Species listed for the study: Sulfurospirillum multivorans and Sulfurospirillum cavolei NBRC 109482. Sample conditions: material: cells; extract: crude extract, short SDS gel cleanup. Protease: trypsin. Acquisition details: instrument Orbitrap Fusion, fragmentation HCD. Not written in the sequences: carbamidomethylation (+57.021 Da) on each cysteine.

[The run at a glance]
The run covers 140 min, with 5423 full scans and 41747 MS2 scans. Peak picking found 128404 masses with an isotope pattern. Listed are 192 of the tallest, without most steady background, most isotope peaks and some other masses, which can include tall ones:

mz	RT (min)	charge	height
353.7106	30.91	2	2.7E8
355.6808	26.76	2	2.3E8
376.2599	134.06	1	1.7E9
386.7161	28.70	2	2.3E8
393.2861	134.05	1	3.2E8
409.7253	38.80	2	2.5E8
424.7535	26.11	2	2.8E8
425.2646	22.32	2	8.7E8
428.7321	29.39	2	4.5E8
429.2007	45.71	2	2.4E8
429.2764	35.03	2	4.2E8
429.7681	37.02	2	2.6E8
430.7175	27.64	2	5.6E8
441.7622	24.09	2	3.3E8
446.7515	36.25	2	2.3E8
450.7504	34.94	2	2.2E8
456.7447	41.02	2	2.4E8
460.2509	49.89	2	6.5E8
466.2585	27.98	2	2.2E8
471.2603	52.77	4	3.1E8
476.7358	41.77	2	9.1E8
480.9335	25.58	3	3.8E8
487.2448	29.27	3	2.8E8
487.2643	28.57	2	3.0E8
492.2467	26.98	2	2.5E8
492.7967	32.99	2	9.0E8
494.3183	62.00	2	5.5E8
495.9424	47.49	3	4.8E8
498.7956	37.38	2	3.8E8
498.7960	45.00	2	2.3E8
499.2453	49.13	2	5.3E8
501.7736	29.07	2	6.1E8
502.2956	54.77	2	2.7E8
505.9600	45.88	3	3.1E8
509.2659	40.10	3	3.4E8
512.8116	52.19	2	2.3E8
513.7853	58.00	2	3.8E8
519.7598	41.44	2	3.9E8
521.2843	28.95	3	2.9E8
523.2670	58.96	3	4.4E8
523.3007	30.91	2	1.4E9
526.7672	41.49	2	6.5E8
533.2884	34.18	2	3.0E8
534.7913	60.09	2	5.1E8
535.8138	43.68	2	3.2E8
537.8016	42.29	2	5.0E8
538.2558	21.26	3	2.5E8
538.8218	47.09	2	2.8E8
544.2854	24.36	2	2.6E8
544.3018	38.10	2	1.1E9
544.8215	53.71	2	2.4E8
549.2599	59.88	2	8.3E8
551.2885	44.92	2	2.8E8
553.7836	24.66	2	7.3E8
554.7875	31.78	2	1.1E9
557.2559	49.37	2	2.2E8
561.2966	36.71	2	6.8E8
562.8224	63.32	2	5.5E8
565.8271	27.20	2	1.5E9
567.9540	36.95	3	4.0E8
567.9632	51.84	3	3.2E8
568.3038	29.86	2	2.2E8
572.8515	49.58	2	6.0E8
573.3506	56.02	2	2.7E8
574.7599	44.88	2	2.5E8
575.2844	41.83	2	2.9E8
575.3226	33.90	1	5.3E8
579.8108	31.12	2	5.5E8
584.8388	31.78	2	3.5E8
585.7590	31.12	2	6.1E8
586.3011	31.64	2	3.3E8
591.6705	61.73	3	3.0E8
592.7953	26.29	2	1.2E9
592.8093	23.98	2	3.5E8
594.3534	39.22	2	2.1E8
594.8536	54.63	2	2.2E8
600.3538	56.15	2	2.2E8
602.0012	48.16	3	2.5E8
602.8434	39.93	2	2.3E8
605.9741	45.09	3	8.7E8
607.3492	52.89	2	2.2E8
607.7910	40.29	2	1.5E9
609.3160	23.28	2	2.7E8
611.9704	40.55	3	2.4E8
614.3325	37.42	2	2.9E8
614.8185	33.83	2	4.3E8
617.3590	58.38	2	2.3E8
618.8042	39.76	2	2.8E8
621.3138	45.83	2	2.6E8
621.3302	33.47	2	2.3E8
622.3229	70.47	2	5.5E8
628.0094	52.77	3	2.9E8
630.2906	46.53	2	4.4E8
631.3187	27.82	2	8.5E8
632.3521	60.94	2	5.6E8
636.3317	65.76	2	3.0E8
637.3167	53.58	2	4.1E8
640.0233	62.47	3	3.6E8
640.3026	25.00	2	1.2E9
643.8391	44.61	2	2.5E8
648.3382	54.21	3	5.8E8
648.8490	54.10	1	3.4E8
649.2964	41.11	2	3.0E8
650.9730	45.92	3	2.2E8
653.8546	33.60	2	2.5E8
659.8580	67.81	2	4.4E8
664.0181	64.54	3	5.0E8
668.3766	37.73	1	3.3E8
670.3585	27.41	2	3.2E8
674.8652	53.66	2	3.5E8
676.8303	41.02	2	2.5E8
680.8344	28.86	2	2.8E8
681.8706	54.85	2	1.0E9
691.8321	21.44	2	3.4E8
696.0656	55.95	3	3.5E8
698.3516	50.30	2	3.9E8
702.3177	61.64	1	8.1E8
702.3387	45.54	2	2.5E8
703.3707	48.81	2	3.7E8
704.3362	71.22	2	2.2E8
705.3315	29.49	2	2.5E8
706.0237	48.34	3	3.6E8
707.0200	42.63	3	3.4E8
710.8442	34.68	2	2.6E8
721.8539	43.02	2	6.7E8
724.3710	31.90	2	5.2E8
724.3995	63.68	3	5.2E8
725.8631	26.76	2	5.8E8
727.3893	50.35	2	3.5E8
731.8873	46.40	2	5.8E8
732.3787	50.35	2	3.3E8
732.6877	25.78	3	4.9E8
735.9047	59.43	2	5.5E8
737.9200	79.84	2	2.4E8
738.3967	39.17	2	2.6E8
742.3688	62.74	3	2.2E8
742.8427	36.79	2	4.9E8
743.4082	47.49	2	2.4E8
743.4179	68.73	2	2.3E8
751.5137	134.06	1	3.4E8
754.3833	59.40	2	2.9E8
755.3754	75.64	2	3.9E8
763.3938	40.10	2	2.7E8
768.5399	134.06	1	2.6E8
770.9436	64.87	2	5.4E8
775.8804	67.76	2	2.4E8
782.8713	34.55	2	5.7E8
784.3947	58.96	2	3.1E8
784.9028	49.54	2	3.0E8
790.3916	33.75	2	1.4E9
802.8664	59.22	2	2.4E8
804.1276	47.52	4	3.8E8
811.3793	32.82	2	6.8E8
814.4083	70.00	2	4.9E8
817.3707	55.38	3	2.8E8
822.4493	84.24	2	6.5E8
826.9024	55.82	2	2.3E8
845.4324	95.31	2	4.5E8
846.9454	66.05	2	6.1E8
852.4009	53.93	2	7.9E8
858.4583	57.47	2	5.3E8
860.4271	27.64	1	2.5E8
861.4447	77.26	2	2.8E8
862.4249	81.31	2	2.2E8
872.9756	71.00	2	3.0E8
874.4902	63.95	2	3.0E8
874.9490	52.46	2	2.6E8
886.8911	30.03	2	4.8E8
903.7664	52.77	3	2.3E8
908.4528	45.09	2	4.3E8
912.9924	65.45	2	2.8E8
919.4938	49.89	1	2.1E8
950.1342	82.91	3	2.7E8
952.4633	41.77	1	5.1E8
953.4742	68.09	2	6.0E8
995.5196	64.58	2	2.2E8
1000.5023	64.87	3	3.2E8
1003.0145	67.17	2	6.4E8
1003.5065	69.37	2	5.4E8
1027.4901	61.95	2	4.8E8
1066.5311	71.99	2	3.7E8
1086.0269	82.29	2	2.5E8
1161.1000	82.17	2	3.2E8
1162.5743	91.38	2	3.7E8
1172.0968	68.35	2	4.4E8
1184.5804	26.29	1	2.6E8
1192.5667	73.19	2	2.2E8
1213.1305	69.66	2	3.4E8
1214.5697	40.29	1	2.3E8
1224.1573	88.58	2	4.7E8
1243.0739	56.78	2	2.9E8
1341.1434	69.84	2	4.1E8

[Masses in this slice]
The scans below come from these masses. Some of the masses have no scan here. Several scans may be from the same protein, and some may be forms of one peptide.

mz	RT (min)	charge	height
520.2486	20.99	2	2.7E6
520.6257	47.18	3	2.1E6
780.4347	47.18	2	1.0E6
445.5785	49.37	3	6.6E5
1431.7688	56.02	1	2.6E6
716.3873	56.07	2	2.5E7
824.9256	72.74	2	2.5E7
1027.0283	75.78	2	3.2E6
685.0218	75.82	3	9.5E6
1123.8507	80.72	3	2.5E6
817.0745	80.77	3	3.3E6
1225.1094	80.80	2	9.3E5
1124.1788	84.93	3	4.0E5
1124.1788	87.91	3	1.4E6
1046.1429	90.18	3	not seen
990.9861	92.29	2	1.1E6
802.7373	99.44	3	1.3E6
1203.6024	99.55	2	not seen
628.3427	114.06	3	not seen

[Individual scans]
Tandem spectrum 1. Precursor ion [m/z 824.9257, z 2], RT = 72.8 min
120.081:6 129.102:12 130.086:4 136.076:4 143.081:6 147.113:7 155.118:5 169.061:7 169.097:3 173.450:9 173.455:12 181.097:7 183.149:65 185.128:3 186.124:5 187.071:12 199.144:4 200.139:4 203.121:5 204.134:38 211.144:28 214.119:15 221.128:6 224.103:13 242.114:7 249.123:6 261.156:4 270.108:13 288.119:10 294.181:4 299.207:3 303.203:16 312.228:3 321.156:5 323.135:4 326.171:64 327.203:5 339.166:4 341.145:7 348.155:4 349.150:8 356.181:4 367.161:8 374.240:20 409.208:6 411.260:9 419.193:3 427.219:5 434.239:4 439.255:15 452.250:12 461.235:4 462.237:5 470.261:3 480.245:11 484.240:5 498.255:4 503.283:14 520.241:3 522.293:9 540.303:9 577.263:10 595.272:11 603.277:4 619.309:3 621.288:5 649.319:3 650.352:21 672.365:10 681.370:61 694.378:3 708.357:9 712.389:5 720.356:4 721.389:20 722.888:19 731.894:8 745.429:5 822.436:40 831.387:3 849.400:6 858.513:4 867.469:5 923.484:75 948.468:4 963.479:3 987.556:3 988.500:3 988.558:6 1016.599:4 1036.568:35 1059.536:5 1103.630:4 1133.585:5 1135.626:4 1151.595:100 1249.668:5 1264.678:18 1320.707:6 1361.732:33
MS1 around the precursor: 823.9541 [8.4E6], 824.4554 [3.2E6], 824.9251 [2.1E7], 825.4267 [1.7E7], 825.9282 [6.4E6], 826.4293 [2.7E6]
Putative peptide: EGTPIDLTTAFEAVGK
Conf.: 0.99
Source protein: Dihydroxy-acid dehydratase (ilvD, A0AA86AK53)
Ion assignments:
m/z 120.081: imm. F
m/z 129.102: y1-H2O
m/z 130.086: y1-NH3
m/z 147.113: y1
m/z 169.061: b2-H2O
m/z 183.149: PI-CO internal
m/z 186.124: y2-H2O
m/z 187.071: b2
m/z 204.134: y2
m/z 211.144: PI internal
m/z 270.108: b3-H2O
m/z 288.119: b3
m/z 303.203: y3
m/z 326.171: PID internal
m/z 348.155: AFE internal
m/z 367.161: b4-H2O
m/z 374.240: y4
m/z 419.193: AFEA internal
m/z 427.219: TPID internal
m/z 439.255: PIDL internal
m/z 470.261: a5
m/z 480.245: b5-H2O
m/z 498.255: b5
m/z 503.283: y5
m/z 540.303: PIDLT internal
m/z 595.272: b6-H2O
m/z 650.352: y6
m/z 672.365: y13-H2O^2+
m/z 681.370: y13^2+
m/z 708.357: b7-H2O
m/z 721.389: y7
m/z 722.888: y14-H2O^2+
m/z 731.894: y14^2+
m/z 822.436: y8
m/z 923.484: y9
m/z 1036.568: y10
m/z 1133.585: y11-H2O
m/z 1151.595: y11
m/z 1264.678: y12
m/z 1361.732: y13

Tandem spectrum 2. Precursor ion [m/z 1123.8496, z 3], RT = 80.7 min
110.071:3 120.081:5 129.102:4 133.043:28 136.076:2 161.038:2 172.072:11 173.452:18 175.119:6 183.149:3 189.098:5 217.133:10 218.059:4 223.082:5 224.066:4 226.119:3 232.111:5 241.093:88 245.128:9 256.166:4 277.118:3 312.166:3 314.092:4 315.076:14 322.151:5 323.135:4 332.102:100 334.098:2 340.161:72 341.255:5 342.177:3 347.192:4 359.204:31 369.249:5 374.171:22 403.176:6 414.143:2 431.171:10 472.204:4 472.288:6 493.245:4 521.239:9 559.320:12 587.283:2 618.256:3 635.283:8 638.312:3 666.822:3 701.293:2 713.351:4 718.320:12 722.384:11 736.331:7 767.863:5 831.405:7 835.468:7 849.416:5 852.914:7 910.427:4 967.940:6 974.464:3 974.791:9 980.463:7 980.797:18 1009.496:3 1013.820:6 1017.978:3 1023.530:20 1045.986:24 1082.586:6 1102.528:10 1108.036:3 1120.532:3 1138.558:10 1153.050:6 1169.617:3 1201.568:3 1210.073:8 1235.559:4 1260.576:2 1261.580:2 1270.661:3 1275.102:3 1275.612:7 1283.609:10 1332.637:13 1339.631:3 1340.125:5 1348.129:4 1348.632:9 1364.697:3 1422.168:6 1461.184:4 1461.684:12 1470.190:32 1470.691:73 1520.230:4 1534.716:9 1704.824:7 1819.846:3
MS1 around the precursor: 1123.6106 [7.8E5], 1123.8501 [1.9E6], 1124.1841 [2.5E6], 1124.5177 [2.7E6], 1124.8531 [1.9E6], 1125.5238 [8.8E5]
Putative peptide: NGCVPFEFNTIGVDDGIAMGHDGMLYSLPSR
Conf.: 0.99
Source protein: Dihydroxy-acid dehydratase (ilvD, A0AA86AK53)
Ion assignments:
m/z 110.071: imm. H
m/z 120.081: imm. F
m/z 133.043: imm. C(cam)
m/z 136.076: imm. Y
m/z 172.072: b2
m/z 175.119: y1
m/z 217.133: PF-CO internal
m/z 218.059: GC internal
m/z 245.128: PF internal
m/z 277.118: FE internal
m/z 314.092: b3-H2O
m/z 315.076: b3-NH3
m/z 332.102: b3
m/z 342.177: y3-NH3
m/z 359.204: y3
m/z 374.171: PFE internal
m/z 403.176: a4
m/z 414.143: b4-NH3
m/z 431.171: b4
m/z 472.288: y4
m/z 521.239: PFEF internal
m/z 559.320: y5
m/z 635.283: PFEFN internal
m/z 638.312: y11^2+
m/z 666.822: y12^2+
m/z 722.384: y6
m/z 736.331: PFEFNT internal
m/z 767.863: y14^2+
m/z 835.468: y7
m/z 852.914: y16^2+
m/z 910.427: y17^2+
m/z 967.940: y18^2+
m/z 1023.530: y9
m/z 1045.986: y20^2+
m/z 1102.528: y21^2+
m/z 1138.558: y10
m/z 1153.050: y22^2+
m/z 1201.568: y23-NH3^2+
m/z 1210.073: y23^2+
m/z 1275.102: y24-NH3^2+
m/z 1275.612: y11
m/z 1283.609: y24^2+
m/z 1332.637: y12
m/z 1348.129: y25^2+
m/z 1348.632: y25^2+ 13C
m/z 1461.184: y27-H2O^2+
m/z 1461.684: y27-NH3^2+
m/z 1470.190: y27^2+
m/z 1470.691: y27^2+ 13C
m/z 1534.716: y14
m/z 1704.824: y16
m/z 1819.846: y17

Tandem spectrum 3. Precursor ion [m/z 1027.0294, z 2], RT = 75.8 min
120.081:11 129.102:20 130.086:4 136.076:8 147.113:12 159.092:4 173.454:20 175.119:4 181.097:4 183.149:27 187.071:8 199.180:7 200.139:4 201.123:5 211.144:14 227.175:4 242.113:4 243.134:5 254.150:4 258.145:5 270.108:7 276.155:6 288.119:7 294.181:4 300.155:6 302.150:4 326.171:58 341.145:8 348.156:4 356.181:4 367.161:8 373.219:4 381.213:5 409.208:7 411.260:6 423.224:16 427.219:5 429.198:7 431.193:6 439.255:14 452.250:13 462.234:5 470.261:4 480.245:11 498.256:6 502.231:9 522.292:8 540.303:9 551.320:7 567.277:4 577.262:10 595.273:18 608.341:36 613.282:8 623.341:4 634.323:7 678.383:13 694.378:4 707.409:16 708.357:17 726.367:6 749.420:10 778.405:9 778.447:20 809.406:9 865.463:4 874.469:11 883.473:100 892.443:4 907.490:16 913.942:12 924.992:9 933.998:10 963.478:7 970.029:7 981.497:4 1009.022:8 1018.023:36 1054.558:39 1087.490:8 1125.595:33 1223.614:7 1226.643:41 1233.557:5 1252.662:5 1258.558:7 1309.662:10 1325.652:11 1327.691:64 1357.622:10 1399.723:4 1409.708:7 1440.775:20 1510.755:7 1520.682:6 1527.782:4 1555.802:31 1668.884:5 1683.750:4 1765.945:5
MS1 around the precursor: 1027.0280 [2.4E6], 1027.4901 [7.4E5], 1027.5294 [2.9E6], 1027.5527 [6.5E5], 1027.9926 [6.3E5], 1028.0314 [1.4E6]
Relative to scan 1, the neutral mass is about 404.21 Da heavier. Recurring here: scan 1's b2, b3, b5 and y1. Moved by the same mass: that scan's y2 to 608.341 (y5 here), y3 to 707.409 (y6 here), y4 to 778.447 (y7 here), y5 to 907.490 (y8 here), y6 to 1054.558 (y9 here).
Putative peptide: EGTPIDLTTAFEAVGKFEK
Conf.: 0.99
Source protein: Dihydroxy-acid dehydratase (ilvD, A0AA86AK53)
Ion assignments:
m/z 120.081: imm. F
m/z 129.102: y1-H2O
m/z 130.086: y1-NH3
m/z 147.113: y1
m/z 183.149: PI-CO internal
m/z 187.071: b2
m/z 211.144: PI internal
m/z 258.145: y2-H2O
m/z 270.108: b3-H2O
m/z 276.155: y2
m/z 288.119: b3
m/z 300.155: EAV internal
m/z 326.171: PID internal
m/z 348.156: AFE internal
m/z 367.161: b4-H2O
m/z 423.224: y3
m/z 427.219: TPID internal
m/z 439.255: PIDL internal
m/z 462.234: GKFE internal
m/z 470.261: a5
m/z 480.245: b5-H2O
m/z 498.256: b5
m/z 540.303: PIDLT internal
m/z 551.320: y4
m/z 595.273: b6-H2O
m/z 608.341: y5
m/z 613.282: b6
m/z 707.409: y6
m/z 708.357: b7-H2O
m/z 726.367: b7
m/z 778.405: y14^2+
m/z 778.447: y7
m/z 809.406: b8-H2O
m/z 874.469: y16-H2O^2+
m/z 883.473: y16^2+
m/z 907.490: y8
m/z 924.992: y17-H2O^2+
m/z 933.998: y17^2+
m/z 981.497: b10-H2O
m/z 1018.023: precursor-H2O^2+
m/z 1054.558: y9
m/z 1125.595: y10
m/z 1226.643: y11
m/z 1327.691: y12
m/z 1440.775: y13
m/z 1555.802: y14
m/z 1668.884: y15
m/z 1765.945: y16

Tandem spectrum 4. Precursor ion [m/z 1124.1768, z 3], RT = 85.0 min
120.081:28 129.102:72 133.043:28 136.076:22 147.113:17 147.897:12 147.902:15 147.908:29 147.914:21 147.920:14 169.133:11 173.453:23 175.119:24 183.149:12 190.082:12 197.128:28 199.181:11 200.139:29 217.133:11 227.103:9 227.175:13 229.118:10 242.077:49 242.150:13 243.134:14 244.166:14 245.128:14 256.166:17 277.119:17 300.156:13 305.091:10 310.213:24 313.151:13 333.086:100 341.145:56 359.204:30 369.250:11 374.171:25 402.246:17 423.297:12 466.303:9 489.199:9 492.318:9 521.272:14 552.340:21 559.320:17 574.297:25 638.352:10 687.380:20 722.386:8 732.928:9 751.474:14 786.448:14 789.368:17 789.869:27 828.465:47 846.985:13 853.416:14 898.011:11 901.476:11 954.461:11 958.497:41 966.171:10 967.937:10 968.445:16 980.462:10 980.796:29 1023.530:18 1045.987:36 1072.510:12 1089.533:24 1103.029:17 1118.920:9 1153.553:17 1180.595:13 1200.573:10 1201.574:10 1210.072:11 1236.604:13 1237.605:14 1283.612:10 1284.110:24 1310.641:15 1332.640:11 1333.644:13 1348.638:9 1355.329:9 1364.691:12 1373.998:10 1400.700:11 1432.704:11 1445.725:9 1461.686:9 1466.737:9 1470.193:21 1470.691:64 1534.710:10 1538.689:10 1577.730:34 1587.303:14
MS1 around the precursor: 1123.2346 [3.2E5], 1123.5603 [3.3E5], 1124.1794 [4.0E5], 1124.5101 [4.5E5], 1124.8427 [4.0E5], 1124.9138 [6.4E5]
Against scan 2, this peptide measures about 0.98 Da heavier. Shared peaks include that scan's y9, y12, y14, y18^2+, y20^2+, y23^2+, y24^2+ and y27^2+. Shifted by that mass: scan 2's b3 to 333.086.
Putative peptide: N[Deamidated]GCVPFEFNTIGVDDGIAMGHDGMLYSLPSR
Conf.: 0.90
Source protein: Dihydroxy-acid dehydratase (ilvD, A0AA86AK53)
Ion assignments:
m/z 120.081: imm. F
m/z 133.043: imm. C(cam)
m/z 136.076: imm. Y
m/z 175.119: y1
m/z 242.150: GIA internal
m/z 305.091: a3
m/z 333.086: b3
m/z 359.204: y3
m/z 374.171: PFE internal
m/z 559.320: y5
m/z 722.386: y6
m/z 967.937: y18^2+
m/z 968.445: y18^2+ 13C
m/z 1023.530: y9
m/z 1045.987: y20^2+
m/z 1210.072: y23^2+
m/z 1283.612: y24^2+
m/z 1284.110: y24^2+ 13C
m/z 1332.640: y12
m/z 1333.644: y12 13C
m/z 1461.686: y27-NH3^2+
m/z 1470.193: y27^2+
m/z 1470.691: y27^2+ 13C
m/z 1534.710: y14

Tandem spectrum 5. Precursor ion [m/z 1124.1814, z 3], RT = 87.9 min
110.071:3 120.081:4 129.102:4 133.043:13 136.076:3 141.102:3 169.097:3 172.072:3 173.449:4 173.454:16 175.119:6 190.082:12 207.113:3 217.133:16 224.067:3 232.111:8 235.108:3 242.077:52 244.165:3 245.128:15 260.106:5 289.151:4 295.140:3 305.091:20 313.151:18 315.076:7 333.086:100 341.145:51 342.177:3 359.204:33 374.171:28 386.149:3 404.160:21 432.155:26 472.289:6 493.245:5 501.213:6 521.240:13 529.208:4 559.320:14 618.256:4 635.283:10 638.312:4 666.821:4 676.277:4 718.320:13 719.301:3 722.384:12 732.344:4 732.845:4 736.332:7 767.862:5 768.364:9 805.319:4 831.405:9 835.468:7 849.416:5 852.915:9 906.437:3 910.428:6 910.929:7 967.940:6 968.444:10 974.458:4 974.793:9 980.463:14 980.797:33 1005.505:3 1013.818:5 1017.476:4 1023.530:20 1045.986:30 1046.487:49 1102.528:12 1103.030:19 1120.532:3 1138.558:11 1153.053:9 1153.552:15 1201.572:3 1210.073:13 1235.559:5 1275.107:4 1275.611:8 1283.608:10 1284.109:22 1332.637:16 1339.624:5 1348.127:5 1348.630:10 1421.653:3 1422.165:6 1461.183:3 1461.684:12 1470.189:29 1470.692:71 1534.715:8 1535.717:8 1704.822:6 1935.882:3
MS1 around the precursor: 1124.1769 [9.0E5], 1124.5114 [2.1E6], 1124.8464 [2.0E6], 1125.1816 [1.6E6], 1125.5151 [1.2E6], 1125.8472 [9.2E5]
Same precursor as scan 4, but 3 min later. Shared peaks include that scan's y9, y12, y14, y18^2+, y20^2+, y23^2+, y24^2+ and y27^2+.
Putative peptide: N[Deamidated]GCVPFEFNTIGVDDGIAMGHDGMLYSLPSR
Conf.: 0.98
Source protein: Dihydroxy-acid dehydratase (ilvD, A0AA86AK53)
Ion assignments:
m/z 110.071: imm. H
m/z 120.081: imm. F
m/z 133.043: imm. C(cam)
m/z 136.076: imm. Y
m/z 175.119: y1
m/z 217.133: PF-CO internal
m/z 232.111: CV-CO internal
m/z 245.128: PF internal
m/z 260.106: CV internal
m/z 305.091: a3
m/z 315.076: b3-H2O
m/z 333.086: b3
m/z 342.177: y3-NH3
m/z 359.204: y3
m/z 374.171: PFE internal
m/z 404.160: a4
m/z 432.155: b4
m/z 472.289: y4
m/z 501.213: a5
m/z 521.240: PFEF internal
m/z 529.208: b5
m/z 559.320: y5
m/z 635.283: PFEFN internal
m/z 638.312: y11^2+
m/z 666.821: y12^2+
m/z 676.277: b6
m/z 722.384: y6
m/z 732.344: y13^2+
m/z 732.845: y13^2+ 13C
m/z 736.332: PFEFNT internal
m/z 767.862: y14^2+
m/z 768.364: y14^2+ 13C
m/z 805.319: b7
m/z 835.468: y7
m/z 852.915: y16^2+
m/z 910.428: y17^2+
m/z 910.929: y17^2+ 13C
m/z 967.940: y18^2+
m/z 968.444: y18^2+ 13C
m/z 1017.476: y19^2+
m/z 1023.530: y9
m/z 1045.986: y20^2+
m/z 1046.487: y20^2+ 13C
m/z 1102.528: y21^2+
m/z 1103.030: y21^2+ 13C
m/z 1138.558: y10
m/z 1153.053: y22^2+
m/z 1153.552: y22^2+ 13C
m/z 1210.073: y23^2+
m/z 1275.611: y11
m/z 1283.608: y24^2+
m/z 1284.109: y24^2+ 13C
m/z 1332.637: y12
m/z 1339.624: y25-NH3^2+
m/z 1348.127: y25^2+
m/z 1348.630: y25^2+ 13C
m/z 1421.653: y26^2+
m/z 1422.165: y26^2+ 13C
m/z 1461.183: y27-H2O^2+
m/z 1461.684: y27-NH3^2+
m/z 1470.189: y27^2+
m/z 1470.692: y27^2+ 13C
m/z 1534.715: y14
m/z 1535.717: y14 13C
m/z 1704.822: y16

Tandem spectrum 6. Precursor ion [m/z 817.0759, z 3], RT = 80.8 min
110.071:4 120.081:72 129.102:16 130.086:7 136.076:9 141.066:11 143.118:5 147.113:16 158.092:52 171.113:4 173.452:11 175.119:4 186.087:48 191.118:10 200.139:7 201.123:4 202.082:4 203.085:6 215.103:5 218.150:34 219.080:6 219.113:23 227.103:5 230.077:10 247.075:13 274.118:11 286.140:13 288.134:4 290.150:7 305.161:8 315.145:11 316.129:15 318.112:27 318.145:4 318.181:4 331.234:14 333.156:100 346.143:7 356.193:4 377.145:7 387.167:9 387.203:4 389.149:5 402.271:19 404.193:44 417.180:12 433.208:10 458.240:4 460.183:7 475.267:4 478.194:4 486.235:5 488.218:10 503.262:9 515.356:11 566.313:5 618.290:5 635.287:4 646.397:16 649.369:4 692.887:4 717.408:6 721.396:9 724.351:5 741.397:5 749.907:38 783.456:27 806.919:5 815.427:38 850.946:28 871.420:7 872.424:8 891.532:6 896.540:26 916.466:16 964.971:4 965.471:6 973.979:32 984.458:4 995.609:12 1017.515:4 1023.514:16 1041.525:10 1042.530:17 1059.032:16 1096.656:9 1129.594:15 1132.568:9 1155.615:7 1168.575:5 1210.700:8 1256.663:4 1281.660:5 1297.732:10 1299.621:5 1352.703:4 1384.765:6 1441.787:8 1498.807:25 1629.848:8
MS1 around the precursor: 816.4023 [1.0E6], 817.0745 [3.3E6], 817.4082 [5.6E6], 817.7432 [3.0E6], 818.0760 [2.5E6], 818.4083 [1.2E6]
Putative peptide: NAFAVDMAMGGSSNTVLHMLAIAK
Conf.: 0.99
Source protein: Dihydroxy-acid dehydratase (ilvD, A0AA86AK53)
Ion assignments:
m/z 110.071: imm. H
m/z 120.081: imm. F
m/z 129.102: y1-H2O
m/z 130.086: y1-NH3
m/z 143.118: AV-CO internal
m/z 147.113: y1
m/z 158.092: a2
m/z 171.113: AV internal
m/z 186.087: b2
m/z 191.118: AF-CO internal
m/z 200.139: y2-H2O
m/z 201.123: y2-NH3
m/z 202.082: SN internal
m/z 203.085: MA internal
m/z 215.103: VD internal
m/z 218.150: y2
m/z 219.080: DM-CO internal
m/z 219.113: AF internal
m/z 247.075: DM internal
m/z 286.140: AVD internal
m/z 290.150: AFA internal
m/z 305.161: a3
m/z 315.145: b3-H2O
m/z 316.129: b3-NH3
m/z 318.112: DMA internal
m/z 318.181: FAV internal
m/z 331.234: y3
m/z 333.156: b3
m/z 346.143: VDM internal
m/z 387.167: b4-NH3
m/z 402.271: y4
m/z 404.193: b4
m/z 417.180: AVDM internal
m/z 433.208: FAVD internal
m/z 475.267: a5
m/z 486.235: b5-NH3
m/z 503.262: b5
m/z 515.356: y5
m/z 618.290: b6
m/z 646.397: y6
m/z 649.369: y12^2+
m/z 692.887: y13^2+
m/z 721.396: y14^2+
m/z 741.397: y15-NH3^2+
m/z 749.907: y15^2+
m/z 783.456: y7
m/z 806.919: y16-NH3^2+
m/z 815.427: y16^2+
m/z 850.946: y17^2+
m/z 896.540: y8
m/z 916.466: y18^2+
m/z 964.971: y19-H2O^2+
m/z 965.471: y19-NH3^2+
m/z 973.979: y19^2+
m/z 995.609: y9
m/z 1023.514: y20^2+
m/z 1059.032: y21^2+
m/z 1096.656: y10
m/z 1132.568: y22^2+
m/z 1210.700: y11
m/z 1297.732: y12
m/z 1384.765: y13
m/z 1441.787: y14
m/z 1498.807: y15
m/z 1629.848: y16

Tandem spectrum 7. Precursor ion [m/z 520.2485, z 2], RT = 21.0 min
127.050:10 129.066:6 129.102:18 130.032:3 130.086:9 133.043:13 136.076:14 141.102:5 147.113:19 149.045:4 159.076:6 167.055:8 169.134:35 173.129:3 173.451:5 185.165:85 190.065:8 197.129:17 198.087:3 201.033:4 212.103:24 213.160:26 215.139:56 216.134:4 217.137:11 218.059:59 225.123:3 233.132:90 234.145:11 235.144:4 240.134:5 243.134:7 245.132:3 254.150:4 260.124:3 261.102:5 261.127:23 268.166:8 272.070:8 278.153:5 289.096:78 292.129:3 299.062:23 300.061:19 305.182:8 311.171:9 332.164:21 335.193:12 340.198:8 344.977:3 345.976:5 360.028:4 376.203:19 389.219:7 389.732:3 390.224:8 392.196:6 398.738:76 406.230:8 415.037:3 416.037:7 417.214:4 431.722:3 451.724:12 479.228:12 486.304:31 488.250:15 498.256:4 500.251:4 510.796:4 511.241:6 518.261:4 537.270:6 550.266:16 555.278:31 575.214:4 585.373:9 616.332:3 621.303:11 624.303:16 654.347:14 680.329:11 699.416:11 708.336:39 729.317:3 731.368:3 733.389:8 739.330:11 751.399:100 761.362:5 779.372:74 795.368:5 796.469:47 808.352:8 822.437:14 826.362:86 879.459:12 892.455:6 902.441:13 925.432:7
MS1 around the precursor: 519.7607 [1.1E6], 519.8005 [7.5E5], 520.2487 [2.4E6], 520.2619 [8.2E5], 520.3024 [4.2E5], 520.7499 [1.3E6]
Putative peptide: CGAPVGYTSK
Conf.: 0.99
Source protein: NAD(+) diphosphatase (nudC, A0AA86AMU8)
Ion assignments:
m/z 129.102: y1-H2O
m/z 130.086: y1-NH3
m/z 133.043: a1
m/z 136.076: imm. Y
m/z 147.113: y1
m/z 190.065: a2
m/z 216.134: y2-H2O
m/z 218.059: b2
m/z 234.145: y2
m/z 254.150: PVG internal
m/z 261.102: a3
m/z 268.166: APV internal
m/z 289.096: b3
m/z 335.193: y3
m/z 376.203: y7^2+
m/z 417.214: PVGY internal
m/z 431.722: y9-NH3^2+
m/z 498.256: y4
m/z 511.241: precursor-H2O^2+
m/z 518.261: PVGYT internal
m/z 537.270: y5-H2O
m/z 555.278: y5
m/z 654.347: y6
m/z 733.389: y7-H2O
m/z 751.399: y7
m/z 822.437: y8
m/z 879.459: y9
Probably co-isolated: EIPNVPNKK, charge 2, m/z 519.80; its peaks: b2 243.134, y4 486.304, y5 585.373, y6 699.416, y7 796.469

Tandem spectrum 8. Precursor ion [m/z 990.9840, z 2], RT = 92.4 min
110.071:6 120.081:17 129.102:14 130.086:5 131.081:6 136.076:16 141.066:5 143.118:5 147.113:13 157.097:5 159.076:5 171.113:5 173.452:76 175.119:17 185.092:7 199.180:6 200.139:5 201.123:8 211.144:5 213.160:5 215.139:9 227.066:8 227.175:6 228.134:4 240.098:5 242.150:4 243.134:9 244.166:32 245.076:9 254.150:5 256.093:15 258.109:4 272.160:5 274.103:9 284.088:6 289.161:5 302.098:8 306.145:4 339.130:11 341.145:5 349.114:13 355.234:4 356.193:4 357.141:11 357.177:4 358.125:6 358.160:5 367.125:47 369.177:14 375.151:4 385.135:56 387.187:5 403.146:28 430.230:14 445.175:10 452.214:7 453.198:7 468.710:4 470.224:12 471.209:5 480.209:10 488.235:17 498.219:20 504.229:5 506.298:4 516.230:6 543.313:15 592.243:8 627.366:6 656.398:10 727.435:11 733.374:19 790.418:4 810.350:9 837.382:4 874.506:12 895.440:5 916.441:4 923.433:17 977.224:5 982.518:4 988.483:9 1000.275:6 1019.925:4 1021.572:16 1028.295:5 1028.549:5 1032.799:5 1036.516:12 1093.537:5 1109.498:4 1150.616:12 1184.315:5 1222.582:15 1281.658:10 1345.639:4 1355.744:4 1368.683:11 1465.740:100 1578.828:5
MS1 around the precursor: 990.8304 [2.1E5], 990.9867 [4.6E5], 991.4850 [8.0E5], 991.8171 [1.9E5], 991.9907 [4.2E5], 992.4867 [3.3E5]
Putative peptide: EDGTLPSMEFFALLGEPK
Conf.: 0.99
Source protein: NAD(+) diphosphatase (nudC, A0AA86AMU8)
Ion assignments:
m/z 120.081: imm. F
m/z 129.102: y1-H2O
m/z 130.086: y1-NH3
m/z 131.081: GT-CO internal
m/z 141.066: GT-H2O internal
m/z 143.118: LG-CO internal
m/z 147.113: y1
m/z 157.097: PS-CO internal
m/z 159.076: GT internal
m/z 171.113: LG internal
m/z 185.092: PS internal
m/z 199.180: LL-CO internal
m/z 211.144: LP internal
m/z 215.139: TL internal
m/z 227.066: b2-H2O
m/z 227.175: LL internal
m/z 244.166: y2
m/z 245.076: b2
m/z 254.150: GTL-H2O internal
m/z 272.160: GTL internal
m/z 274.103: a3
m/z 284.088: b3-H2O
m/z 302.098: b3
m/z 355.234: ALLG internal
m/z 375.151: a4
m/z 385.135: b4-H2O
m/z 387.187: DGTL internal
m/z 403.146: b4
m/z 430.230: y4
m/z 445.175: PSME internal
m/z 488.235: a5
m/z 498.219: b5-H2O
m/z 516.230: b5
m/z 543.313: y5
m/z 592.243: PSMEF internal
m/z 656.398: y6
m/z 727.435: y7
m/z 733.374: y13^2+
m/z 874.506: y8
m/z 1021.572: y9
m/z 1150.616: y10
m/z 1281.658: y11
m/z 1368.683: y12
m/z 1465.740: y13
m/z 1578.828: y14

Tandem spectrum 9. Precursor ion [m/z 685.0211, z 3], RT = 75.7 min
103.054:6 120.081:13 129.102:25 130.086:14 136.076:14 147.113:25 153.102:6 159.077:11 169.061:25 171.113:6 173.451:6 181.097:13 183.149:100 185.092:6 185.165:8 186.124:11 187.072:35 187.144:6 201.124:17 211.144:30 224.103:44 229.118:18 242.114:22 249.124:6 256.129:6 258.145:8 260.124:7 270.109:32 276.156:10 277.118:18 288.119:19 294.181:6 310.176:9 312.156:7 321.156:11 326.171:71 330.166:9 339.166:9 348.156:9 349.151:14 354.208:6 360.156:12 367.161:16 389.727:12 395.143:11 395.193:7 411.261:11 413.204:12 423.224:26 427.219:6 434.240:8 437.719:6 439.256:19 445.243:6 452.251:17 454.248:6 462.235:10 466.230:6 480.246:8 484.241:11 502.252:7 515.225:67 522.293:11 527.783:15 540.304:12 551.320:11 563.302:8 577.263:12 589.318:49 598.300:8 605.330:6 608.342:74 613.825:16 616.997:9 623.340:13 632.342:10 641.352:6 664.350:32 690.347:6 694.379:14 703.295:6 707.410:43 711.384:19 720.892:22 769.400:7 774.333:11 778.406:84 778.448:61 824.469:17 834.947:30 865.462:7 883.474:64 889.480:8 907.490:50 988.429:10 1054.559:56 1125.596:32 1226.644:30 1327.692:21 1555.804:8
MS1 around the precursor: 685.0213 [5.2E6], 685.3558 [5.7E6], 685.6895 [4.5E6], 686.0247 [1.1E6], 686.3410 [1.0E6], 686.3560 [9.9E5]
The same neutral mass as scan 3, at another charge and at about the same time. Recurring here: that scan's y8, y9, y10, y11, y12, y14, y14^2+ and y16^2+.
Putative peptide: EGTPIDLTTAFEAVGKFEK
Conf.: 0.99
Source protein: Dihydroxy-acid dehydratase (ilvD, A0AA86AK53)
Ion assignments:
m/z 120.081: imm. F
m/z 129.102: y1-H2O
m/z 130.086: y1-NH3
m/z 147.113: y1
m/z 159.077: a2
m/z 169.061: b2-H2O
m/z 171.113: AV internal
m/z 183.149: PI-CO internal
m/z 186.124: GK internal
m/z 187.072: b2
m/z 201.124: ID-CO internal
m/z 211.144: PI internal
m/z 229.118: ID internal
m/z 249.124: FE-CO internal
m/z 256.129: GTP internal
m/z 258.145: y2-H2O
m/z 260.124: a3
m/z 270.109: b3-H2O
m/z 276.156: y2
m/z 277.118: FE internal
m/z 288.119: b3
m/z 312.156: DLT-H2O internal
m/z 326.171: PID internal
m/z 330.166: DLT internal
m/z 348.156: AFE internal
m/z 354.208: y6^2+
m/z 367.161: b4-H2O
m/z 389.727: y7^2+
m/z 423.224: y3
m/z 427.219: TPID internal
m/z 439.256: PIDL internal
m/z 445.243: y8-H2O^2+
m/z 454.248: y8^2+
m/z 462.235: GKFE internal
m/z 480.246: b5-H2O
m/z 527.783: y9^2+
m/z 540.304: PIDLT internal
m/z 551.320: y4
m/z 563.302: y10^2+
m/z 589.318: y16^3+
m/z 608.342: y5
m/z 613.825: y11^2+
m/z 641.352: PIDLTT internal
m/z 664.350: y12^2+
m/z 707.410: y6
m/z 720.892: y13^2+
m/z 769.400: y14-H2O^2+
m/z 778.406: y14^2+
m/z 778.448: y7
m/z 834.947: y15^2+
m/z 883.474: y16^2+
m/z 889.480: y8-H2O
m/z 907.490: y8
m/z 1054.559: y9
m/z 1125.596: y10
m/z 1226.644: y11
m/z 1327.692: y12
m/z 1555.804: y14

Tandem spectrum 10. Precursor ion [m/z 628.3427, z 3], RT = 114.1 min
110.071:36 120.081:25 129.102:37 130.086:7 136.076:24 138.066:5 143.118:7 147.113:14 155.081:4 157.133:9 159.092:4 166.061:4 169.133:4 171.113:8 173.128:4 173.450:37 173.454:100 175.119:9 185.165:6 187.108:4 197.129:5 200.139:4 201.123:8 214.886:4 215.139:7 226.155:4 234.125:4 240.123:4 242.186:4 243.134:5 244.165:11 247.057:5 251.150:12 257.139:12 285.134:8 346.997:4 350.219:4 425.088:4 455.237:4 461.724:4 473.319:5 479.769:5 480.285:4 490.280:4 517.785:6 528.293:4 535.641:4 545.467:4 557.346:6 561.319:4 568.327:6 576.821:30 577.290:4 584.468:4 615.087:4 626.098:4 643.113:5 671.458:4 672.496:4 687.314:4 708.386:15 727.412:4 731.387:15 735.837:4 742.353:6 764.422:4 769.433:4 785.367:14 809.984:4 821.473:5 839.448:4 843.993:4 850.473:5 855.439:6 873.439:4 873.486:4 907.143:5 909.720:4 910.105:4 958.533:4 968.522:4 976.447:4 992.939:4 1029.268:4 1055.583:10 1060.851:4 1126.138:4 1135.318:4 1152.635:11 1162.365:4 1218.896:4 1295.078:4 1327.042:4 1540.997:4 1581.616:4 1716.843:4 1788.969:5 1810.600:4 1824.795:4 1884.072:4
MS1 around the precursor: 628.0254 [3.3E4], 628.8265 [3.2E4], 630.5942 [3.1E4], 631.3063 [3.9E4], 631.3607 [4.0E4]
Putative peptide: HFLGLYPPHLFAMLAR
Conf.: 0.99
Source protein: NAD(+) diphosphatase (nudC, A0AA86AMU8)
Ion assignments:
m/z 110.071: imm. H
m/z 120.081: imm. F
m/z 136.076: imm. Y
m/z 175.119: y1
m/z 257.139: a2
m/z 285.134: b2
m/z 455.237: b4
m/z 479.769: y8^2+
m/z 490.280: y4
m/z 528.293: y9^2+
m/z 561.319: y5
m/z 568.327: b5
m/z 576.821: y10^2+
m/z 708.386: y6
m/z 731.387: b6
m/z 821.473: y7
m/z 873.486: y15^2+
m/z 958.533: y8
m/z 1055.583: y9
m/z 1152.635: y10

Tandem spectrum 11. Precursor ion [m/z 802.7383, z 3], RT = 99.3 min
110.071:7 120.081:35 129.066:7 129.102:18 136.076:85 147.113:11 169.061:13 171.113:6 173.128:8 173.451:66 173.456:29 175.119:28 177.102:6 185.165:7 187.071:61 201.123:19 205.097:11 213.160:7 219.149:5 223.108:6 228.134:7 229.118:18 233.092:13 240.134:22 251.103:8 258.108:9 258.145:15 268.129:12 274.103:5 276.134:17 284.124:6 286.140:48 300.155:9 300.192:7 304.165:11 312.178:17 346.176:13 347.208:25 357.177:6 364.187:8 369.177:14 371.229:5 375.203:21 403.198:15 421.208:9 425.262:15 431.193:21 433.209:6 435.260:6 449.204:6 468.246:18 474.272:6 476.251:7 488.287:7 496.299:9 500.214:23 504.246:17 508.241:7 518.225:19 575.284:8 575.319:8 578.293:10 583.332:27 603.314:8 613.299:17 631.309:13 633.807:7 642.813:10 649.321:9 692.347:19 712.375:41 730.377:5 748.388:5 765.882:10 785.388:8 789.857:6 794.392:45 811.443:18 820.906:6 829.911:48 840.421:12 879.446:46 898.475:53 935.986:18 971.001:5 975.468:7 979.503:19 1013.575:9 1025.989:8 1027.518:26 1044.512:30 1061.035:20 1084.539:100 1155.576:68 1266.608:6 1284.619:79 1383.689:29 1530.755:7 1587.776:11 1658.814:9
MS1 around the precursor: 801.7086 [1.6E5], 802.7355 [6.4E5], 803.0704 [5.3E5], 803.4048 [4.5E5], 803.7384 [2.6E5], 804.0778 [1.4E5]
Putative peptide: EGVYSLVAGFVEAGESVESALHR
Conf.: 0.99
Source protein: NAD(+) diphosphatase (nudC, A0AA86AMU8)
Ion assignments:
m/z 110.071: imm. H
m/z 120.081: imm. F
m/z 129.066: AG internal
m/z 136.076: imm. Y
m/z 169.061: b2-H2O
m/z 171.113: VA internal
m/z 173.128: SL-CO internal
m/z 175.119: y1
m/z 177.102: GF-CO internal
m/z 185.165: LV-CO internal
m/z 187.071: b2
m/z 201.123: SL internal
m/z 205.097: GF internal
m/z 213.160: LV internal
m/z 223.108: YS-CO internal
m/z 228.134: VAG internal
m/z 229.118: VE internal
m/z 233.092: YS-H2O internal
m/z 251.103: YS internal
m/z 258.108: EAG internal
m/z 258.145: a3
m/z 268.129: b3-H2O
m/z 274.103: GES internal
m/z 276.134: AGF internal
m/z 286.140: b3
m/z 300.155: VEA internal
m/z 300.192: SLV internal
m/z 304.165: GFV internal
m/z 312.178: y2
m/z 346.176: YSL-H2O internal
m/z 357.177: VEAG internal
m/z 364.187: YSL internal
m/z 371.229: SLVA internal
m/z 375.203: VAGF internal
m/z 421.208: a4
m/z 425.262: y3
m/z 431.193: b4-H2O
m/z 433.209: GFVE internal
m/z 449.204: b4
m/z 496.299: y4
m/z 518.225: b5-H2O
m/z 578.293: y11^2+
m/z 583.332: y5
m/z 631.309: b6-H2O
m/z 633.807: y12-H2O^2+
m/z 642.813: y12^2+
m/z 649.321: b6
m/z 692.347: y13^2+
m/z 712.375: y6
m/z 730.377: b7-H2O
m/z 748.388: b7
m/z 765.882: y14^2+
m/z 785.388: y15-H2O^2+
m/z 794.392: y15^2+
m/z 811.443: y7
m/z 820.906: y16-H2O^2+
m/z 829.911: y16^2+
m/z 879.446: y17^2+
m/z 898.475: y8
m/z 935.986: y18^2+
m/z 979.503: y19^2+
m/z 1027.518: y9
m/z 1061.035: y20^2+
m/z 1084.539: y10
m/z 1155.576: y11
m/z 1266.608: y12-H2O
m/z 1284.619: y12
m/z 1383.689: y13
m/z 1530.755: y14
m/z 1587.776: y15
m/z 1658.814: y16

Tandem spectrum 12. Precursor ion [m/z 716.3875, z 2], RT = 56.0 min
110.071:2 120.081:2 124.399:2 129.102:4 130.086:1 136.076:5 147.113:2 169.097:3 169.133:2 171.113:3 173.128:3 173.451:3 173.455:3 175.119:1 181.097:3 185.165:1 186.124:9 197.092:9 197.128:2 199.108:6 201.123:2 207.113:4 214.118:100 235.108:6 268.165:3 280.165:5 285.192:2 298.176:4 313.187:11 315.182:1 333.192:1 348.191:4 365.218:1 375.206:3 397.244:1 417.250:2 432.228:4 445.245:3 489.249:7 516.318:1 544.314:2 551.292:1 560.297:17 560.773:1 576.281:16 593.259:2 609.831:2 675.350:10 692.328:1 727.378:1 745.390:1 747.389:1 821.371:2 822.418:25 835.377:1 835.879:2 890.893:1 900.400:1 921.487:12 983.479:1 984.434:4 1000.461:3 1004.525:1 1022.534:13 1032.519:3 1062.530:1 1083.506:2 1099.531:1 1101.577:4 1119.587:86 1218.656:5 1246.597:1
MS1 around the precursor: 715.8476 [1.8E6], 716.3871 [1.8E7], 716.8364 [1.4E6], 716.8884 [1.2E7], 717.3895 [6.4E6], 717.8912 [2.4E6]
Putative peptide: VNVPTVFVSGGPMK
Conf.: 0.99
Source protein: Dihydroxy-acid dehydratase (ilvD, A0AA86AK53)
Ion assignments:
m/z 120.081: imm. F
m/z 129.102: y1-H2O
m/z 130.086: y1-NH3
m/z 147.113: y1
m/z 169.133: VP-CO internal
m/z 171.113: PT-CO internal
m/z 173.128: TV-CO internal
m/z 181.097: PT-H2O internal
m/z 186.124: a2
m/z 197.092: b2-NH3
m/z 197.128: VP internal
m/z 199.108: PT internal
m/z 201.123: TV internal
m/z 214.118: b2
m/z 280.165: VPT-H2O internal
m/z 285.192: a3
m/z 298.176: VPT internal
m/z 313.187: b3
m/z 348.191: TVF internal
m/z 375.206: y3
m/z 397.244: VPTV internal
m/z 432.228: y4
m/z 445.245: PTVF internal
m/z 489.249: y5
m/z 544.314: PTVFV internal
m/z 551.292: y11-H2O^2+
m/z 560.297: y11^2+
m/z 576.281: y6
m/z 609.831: y12^2+
m/z 675.350: y7
m/z 822.418: y8
m/z 921.487: y9
m/z 1004.525: y10-H2O
m/z 1022.534: y10
m/z 1101.577: y11-H2O
m/z 1119.587: y11
m/z 1218.656: y12

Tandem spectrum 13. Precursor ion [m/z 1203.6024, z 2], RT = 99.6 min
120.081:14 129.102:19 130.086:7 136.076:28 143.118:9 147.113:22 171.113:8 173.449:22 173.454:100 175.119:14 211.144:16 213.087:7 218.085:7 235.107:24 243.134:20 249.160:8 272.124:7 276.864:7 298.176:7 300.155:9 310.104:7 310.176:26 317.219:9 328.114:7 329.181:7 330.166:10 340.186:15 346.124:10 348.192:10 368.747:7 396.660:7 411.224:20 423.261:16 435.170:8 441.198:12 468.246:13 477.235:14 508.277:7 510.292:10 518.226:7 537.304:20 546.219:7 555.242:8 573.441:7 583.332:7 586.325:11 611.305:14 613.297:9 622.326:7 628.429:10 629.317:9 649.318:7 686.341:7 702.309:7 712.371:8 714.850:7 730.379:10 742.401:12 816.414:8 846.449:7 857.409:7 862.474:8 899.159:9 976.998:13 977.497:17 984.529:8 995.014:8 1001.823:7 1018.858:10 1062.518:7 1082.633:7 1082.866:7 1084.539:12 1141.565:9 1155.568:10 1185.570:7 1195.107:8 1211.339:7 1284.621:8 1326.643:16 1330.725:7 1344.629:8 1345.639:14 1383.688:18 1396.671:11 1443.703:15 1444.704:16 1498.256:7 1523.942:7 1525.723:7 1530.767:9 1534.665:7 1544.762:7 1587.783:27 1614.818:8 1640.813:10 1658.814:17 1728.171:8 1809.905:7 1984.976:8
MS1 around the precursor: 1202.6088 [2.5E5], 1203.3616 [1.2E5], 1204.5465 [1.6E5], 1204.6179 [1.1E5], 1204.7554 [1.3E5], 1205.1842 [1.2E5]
The same neutral mass as scan 11, in a different charge state and at about the same time. The peaks in common include scan 11's y6, y10, y11, y12, y13, y14, y15 and y16.
Putative peptide: EGVYSLVAGFVEAGESVESALHR
Conf.: 0.99
Source protein: NAD(+) diphosphatase (nudC, A0AA86AMU8)
Ion assignments:
m/z 120.081: imm. F
m/z 136.076: imm. Y
m/z 175.119: y1
m/z 518.226: b5-H2O
m/z 583.332: y5
m/z 649.318: b6
m/z 712.371: y6
m/z 730.379: b7-H2O
m/z 1084.539: y10
m/z 1155.568: y11
m/z 1284.621: y12
m/z 1383.688: y13
m/z 1530.767: y14
m/z 1587.783: y15
m/z 1640.813: y16-H2O
m/z 1658.814: y16

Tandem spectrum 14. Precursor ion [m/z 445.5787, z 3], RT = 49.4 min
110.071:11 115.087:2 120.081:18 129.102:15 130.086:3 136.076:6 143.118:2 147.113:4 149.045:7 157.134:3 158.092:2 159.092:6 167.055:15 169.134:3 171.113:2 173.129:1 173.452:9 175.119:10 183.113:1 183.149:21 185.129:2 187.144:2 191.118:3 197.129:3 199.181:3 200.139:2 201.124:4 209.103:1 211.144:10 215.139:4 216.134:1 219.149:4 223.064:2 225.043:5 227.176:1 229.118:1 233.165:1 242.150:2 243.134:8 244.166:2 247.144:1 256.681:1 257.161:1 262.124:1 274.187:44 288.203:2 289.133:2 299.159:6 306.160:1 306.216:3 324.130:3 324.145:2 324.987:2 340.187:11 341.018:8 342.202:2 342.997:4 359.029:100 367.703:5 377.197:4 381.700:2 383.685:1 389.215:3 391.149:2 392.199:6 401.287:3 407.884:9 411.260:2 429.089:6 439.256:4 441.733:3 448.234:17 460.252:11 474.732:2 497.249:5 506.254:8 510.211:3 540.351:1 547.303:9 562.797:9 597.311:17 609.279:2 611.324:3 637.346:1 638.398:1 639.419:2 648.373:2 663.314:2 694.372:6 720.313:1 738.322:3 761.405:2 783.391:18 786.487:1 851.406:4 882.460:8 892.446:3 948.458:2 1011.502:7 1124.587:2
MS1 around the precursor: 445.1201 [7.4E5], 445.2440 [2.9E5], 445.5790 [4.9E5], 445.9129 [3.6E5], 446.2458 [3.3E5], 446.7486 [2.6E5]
Putative peptide: IPLEVWHADVR
Conf.: 0.99
Source protein: Addiction module toxin RelE (SMUL_2644, A0AA86E0E9)
Ion assignments:
m/z 110.071: imm. H
m/z 158.092: y1-NH3
m/z 159.092: imm. W
m/z 175.119: y1
m/z 183.149: a2
m/z 211.144: b2
m/z 257.161: y2-NH3
m/z 274.187: y2
m/z 299.159: y5^2+
m/z 306.216: b3-H2O
m/z 324.130: HAD internal
m/z 340.187: PLE internal
m/z 342.202: LEV internal
m/z 383.685: y6-NH3^2+
m/z 389.215: y3
m/z 392.199: y6^2+
m/z 407.884: y10^3+
m/z 439.256: PLEV internal
m/z 441.733: y7^2+
m/z 460.252: y4
m/z 497.249: y8-H2O^2+
m/z 506.254: y8^2+
m/z 510.211: WHAD internal
m/z 562.797: y9^2+
m/z 597.311: y5
m/z 611.324: y10^2+
m/z 783.391: y6
m/z 882.460: y7
m/z 1011.502: y8
m/z 1124.587: y9

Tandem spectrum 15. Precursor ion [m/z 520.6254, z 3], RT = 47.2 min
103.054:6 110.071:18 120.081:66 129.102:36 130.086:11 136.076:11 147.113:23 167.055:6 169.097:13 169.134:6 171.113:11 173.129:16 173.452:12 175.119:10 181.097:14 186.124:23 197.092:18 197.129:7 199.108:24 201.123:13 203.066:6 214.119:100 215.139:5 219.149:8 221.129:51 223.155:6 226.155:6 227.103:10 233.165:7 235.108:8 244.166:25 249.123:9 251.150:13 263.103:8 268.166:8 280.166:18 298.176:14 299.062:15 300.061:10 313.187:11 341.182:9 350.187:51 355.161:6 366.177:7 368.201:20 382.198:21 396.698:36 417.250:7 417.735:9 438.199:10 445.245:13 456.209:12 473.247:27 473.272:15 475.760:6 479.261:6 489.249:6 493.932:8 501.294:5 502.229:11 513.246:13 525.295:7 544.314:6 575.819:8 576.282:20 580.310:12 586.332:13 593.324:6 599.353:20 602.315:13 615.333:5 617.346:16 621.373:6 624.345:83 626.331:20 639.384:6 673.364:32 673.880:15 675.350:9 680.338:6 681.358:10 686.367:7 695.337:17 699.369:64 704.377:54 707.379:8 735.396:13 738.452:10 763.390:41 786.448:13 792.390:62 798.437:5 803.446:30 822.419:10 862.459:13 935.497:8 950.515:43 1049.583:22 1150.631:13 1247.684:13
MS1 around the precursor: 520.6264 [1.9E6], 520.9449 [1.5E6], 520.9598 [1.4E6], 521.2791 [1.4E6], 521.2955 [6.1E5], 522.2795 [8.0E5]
Relative to scan 12, the neutral mass is about 128.09 Da heavier. Shared peaks include scan 12's b2, b3 and y1. Shifted by that mass: scan 12's y5 to 617.346 (y6 here), y6 to 704.377 (y7 here), y7 to 803.446 (y8 here), y8 to 950.515 (y9 here), y9 to 1049.583 (y10 here).
Putative peptide: VNVPTVFVSGGPMKK
Conf.: 0.99
Source protein: Dihydroxy-acid dehydratase (ilvD, A0AA86AK53)
Ion assignments:
m/z 120.081: imm. F
m/z 129.102: y1-H2O
m/z 130.086: y1-NH3
m/z 147.113: y1
m/z 186.124: a2
m/z 197.092: b2-NH3
m/z 214.119: b2
m/z 280.166: VPT-H2O internal
m/z 298.176: VPT internal
m/z 313.187: b3
m/z 445.245: PTVF internal
m/z 475.760: y9^2+
m/z 525.295: y10^2+
m/z 544.314: PTVFV internal
m/z 575.819: y11^2+
m/z 593.324: b6-NH3
m/z 617.346: y6
m/z 624.345: y12^2+
m/z 673.880: y13^2+
m/z 686.367: y7-H2O
m/z 704.377: y7
m/z 707.379: b14^2+
m/z 803.446: y8
m/z 950.515: y9
m/z 1049.583: y10
m/z 1150.631: y11
m/z 1247.684: y12

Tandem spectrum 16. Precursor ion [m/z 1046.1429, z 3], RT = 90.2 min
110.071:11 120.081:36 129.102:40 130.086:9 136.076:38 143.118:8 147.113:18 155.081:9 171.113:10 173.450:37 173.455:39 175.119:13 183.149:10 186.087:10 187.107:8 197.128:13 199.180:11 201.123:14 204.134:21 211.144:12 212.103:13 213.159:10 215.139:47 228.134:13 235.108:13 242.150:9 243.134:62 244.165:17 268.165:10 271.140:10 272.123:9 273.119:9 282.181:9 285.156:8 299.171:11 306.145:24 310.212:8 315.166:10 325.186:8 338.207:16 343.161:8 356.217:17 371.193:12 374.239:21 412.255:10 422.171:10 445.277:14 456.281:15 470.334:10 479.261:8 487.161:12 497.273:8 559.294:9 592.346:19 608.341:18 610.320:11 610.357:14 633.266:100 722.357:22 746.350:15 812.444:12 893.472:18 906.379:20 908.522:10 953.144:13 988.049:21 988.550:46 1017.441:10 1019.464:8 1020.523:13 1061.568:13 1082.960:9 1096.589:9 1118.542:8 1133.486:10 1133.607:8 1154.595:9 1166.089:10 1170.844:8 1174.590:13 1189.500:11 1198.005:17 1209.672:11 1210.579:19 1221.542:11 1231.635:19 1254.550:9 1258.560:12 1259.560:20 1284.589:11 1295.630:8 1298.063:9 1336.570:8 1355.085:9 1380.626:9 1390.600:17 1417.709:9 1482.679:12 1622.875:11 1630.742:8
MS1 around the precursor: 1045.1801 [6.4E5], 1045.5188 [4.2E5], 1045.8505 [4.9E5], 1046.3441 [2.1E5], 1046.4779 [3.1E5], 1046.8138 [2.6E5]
Putative peptide: ELIANSIETMMNAHMLDAMICIPNCDK isolated at M+1
Conf.: 0.99
Source protein: Dihydroxy-acid dehydratase (ilvD, A0AA86AK53)
Ion assignments:
m/z 110.071: imm. H
m/z 129.102: y1-H2O
m/z 130.086: y1-NH3
m/z 147.113: y1
m/z 215.139: a2
m/z 243.134: b2
m/z 273.119: ANS internal
m/z 299.171: IAN internal
m/z 315.166: NSI internal
m/z 325.186: IPN internal
m/z 338.207: b3-H2O
m/z 356.217: b3
m/z 412.255: LIAN internal
m/z 422.171: y3
m/z 487.161: PNCD internal
m/z 610.320: b6-H2O
m/z 633.266: y5
m/z 746.350: y6
m/z 906.379: y7
m/z 1017.441: y17^2+
m/z 1019.464: y8
m/z 1082.960: y18^2+
m/z 1133.486: y19^2+
m/z 1189.500: y20-NH3^2+
m/z 1198.005: y20^2+
m/z 1221.542: y10
m/z 1254.550: y21^2+
m/z 1298.063: y22^2+
m/z 1336.570: y11
m/z 1355.085: y23^2+
m/z 1390.600: y24^2+

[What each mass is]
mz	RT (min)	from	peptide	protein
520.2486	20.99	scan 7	CGAPVGYTSK	nudC
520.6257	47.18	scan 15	VNVPTVFVSGGPMKK	ilvD
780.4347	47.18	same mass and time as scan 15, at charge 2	VNVPTVFVSGGPMKK	ilvD
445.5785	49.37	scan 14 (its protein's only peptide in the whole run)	IPLEVWHADVR	Addiction module toxin RelE (A0AA86E0E9) (rests on one peptide)
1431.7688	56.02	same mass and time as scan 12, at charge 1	VNVPTVFVSGGPMK	ilvD
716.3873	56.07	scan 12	VNVPTVFVSGGPMK	ilvD
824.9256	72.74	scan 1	EGTPIDLTTAFEAVGK	ilvD
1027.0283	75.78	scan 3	EGTPIDLTTAFEAVGKFEK	ilvD
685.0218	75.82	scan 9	EGTPIDLTTAFEAVGKFEK	ilvD
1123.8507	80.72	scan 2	NGCVPFEFNTIGVDDGIAMGHDGMLYSLPSR	ilvD
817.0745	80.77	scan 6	NAFAVDMAMGGSSNTVLHMLAIAK	ilvD
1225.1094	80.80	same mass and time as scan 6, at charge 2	NAFAVDMAMGGSSNTVLHMLAIAK	ilvD
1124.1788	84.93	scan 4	N[Deamidated]GCVPFEFNTIGVDDGIAMGHDGMLYSLPSR	ilvD
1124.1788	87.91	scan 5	N[Deamidated]GCVPFEFNTIGVDDGIAMGHDGMLYSLPSR	ilvD
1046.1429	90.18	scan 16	ELIANSIETMMNAHMLDAMICIPNCDK isolated at M+1	ilvD
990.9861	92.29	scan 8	EDGTLPSMEFFALLGEPK	nudC
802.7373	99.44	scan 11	EGVYSLVAGFVEAGESVESALHR	nudC
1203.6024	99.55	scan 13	EGVYSLVAGFVEAGESVESALHR	nudC
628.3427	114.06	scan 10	HFLGLYPPHLFAMLAR	nudC

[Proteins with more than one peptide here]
- Scans 1, 2, 3, 4, 5, 6, 9, 12, 15 and 16: 7 peptides of Dihydroxy-acid dehydratase (ilvD, A0AA86AK53). These scans cover residues 64-121, 133-147, 152-170 and 258-281 of its 559 residues.
- Scans 7, 8, 10, 11 and 13: 4 peptides of NAD(+) diphosphatase (nudC, A0AA86AMU8). These scans cover residues 36-53, 88-103, 120-129 and 169-191 of its 270 residues.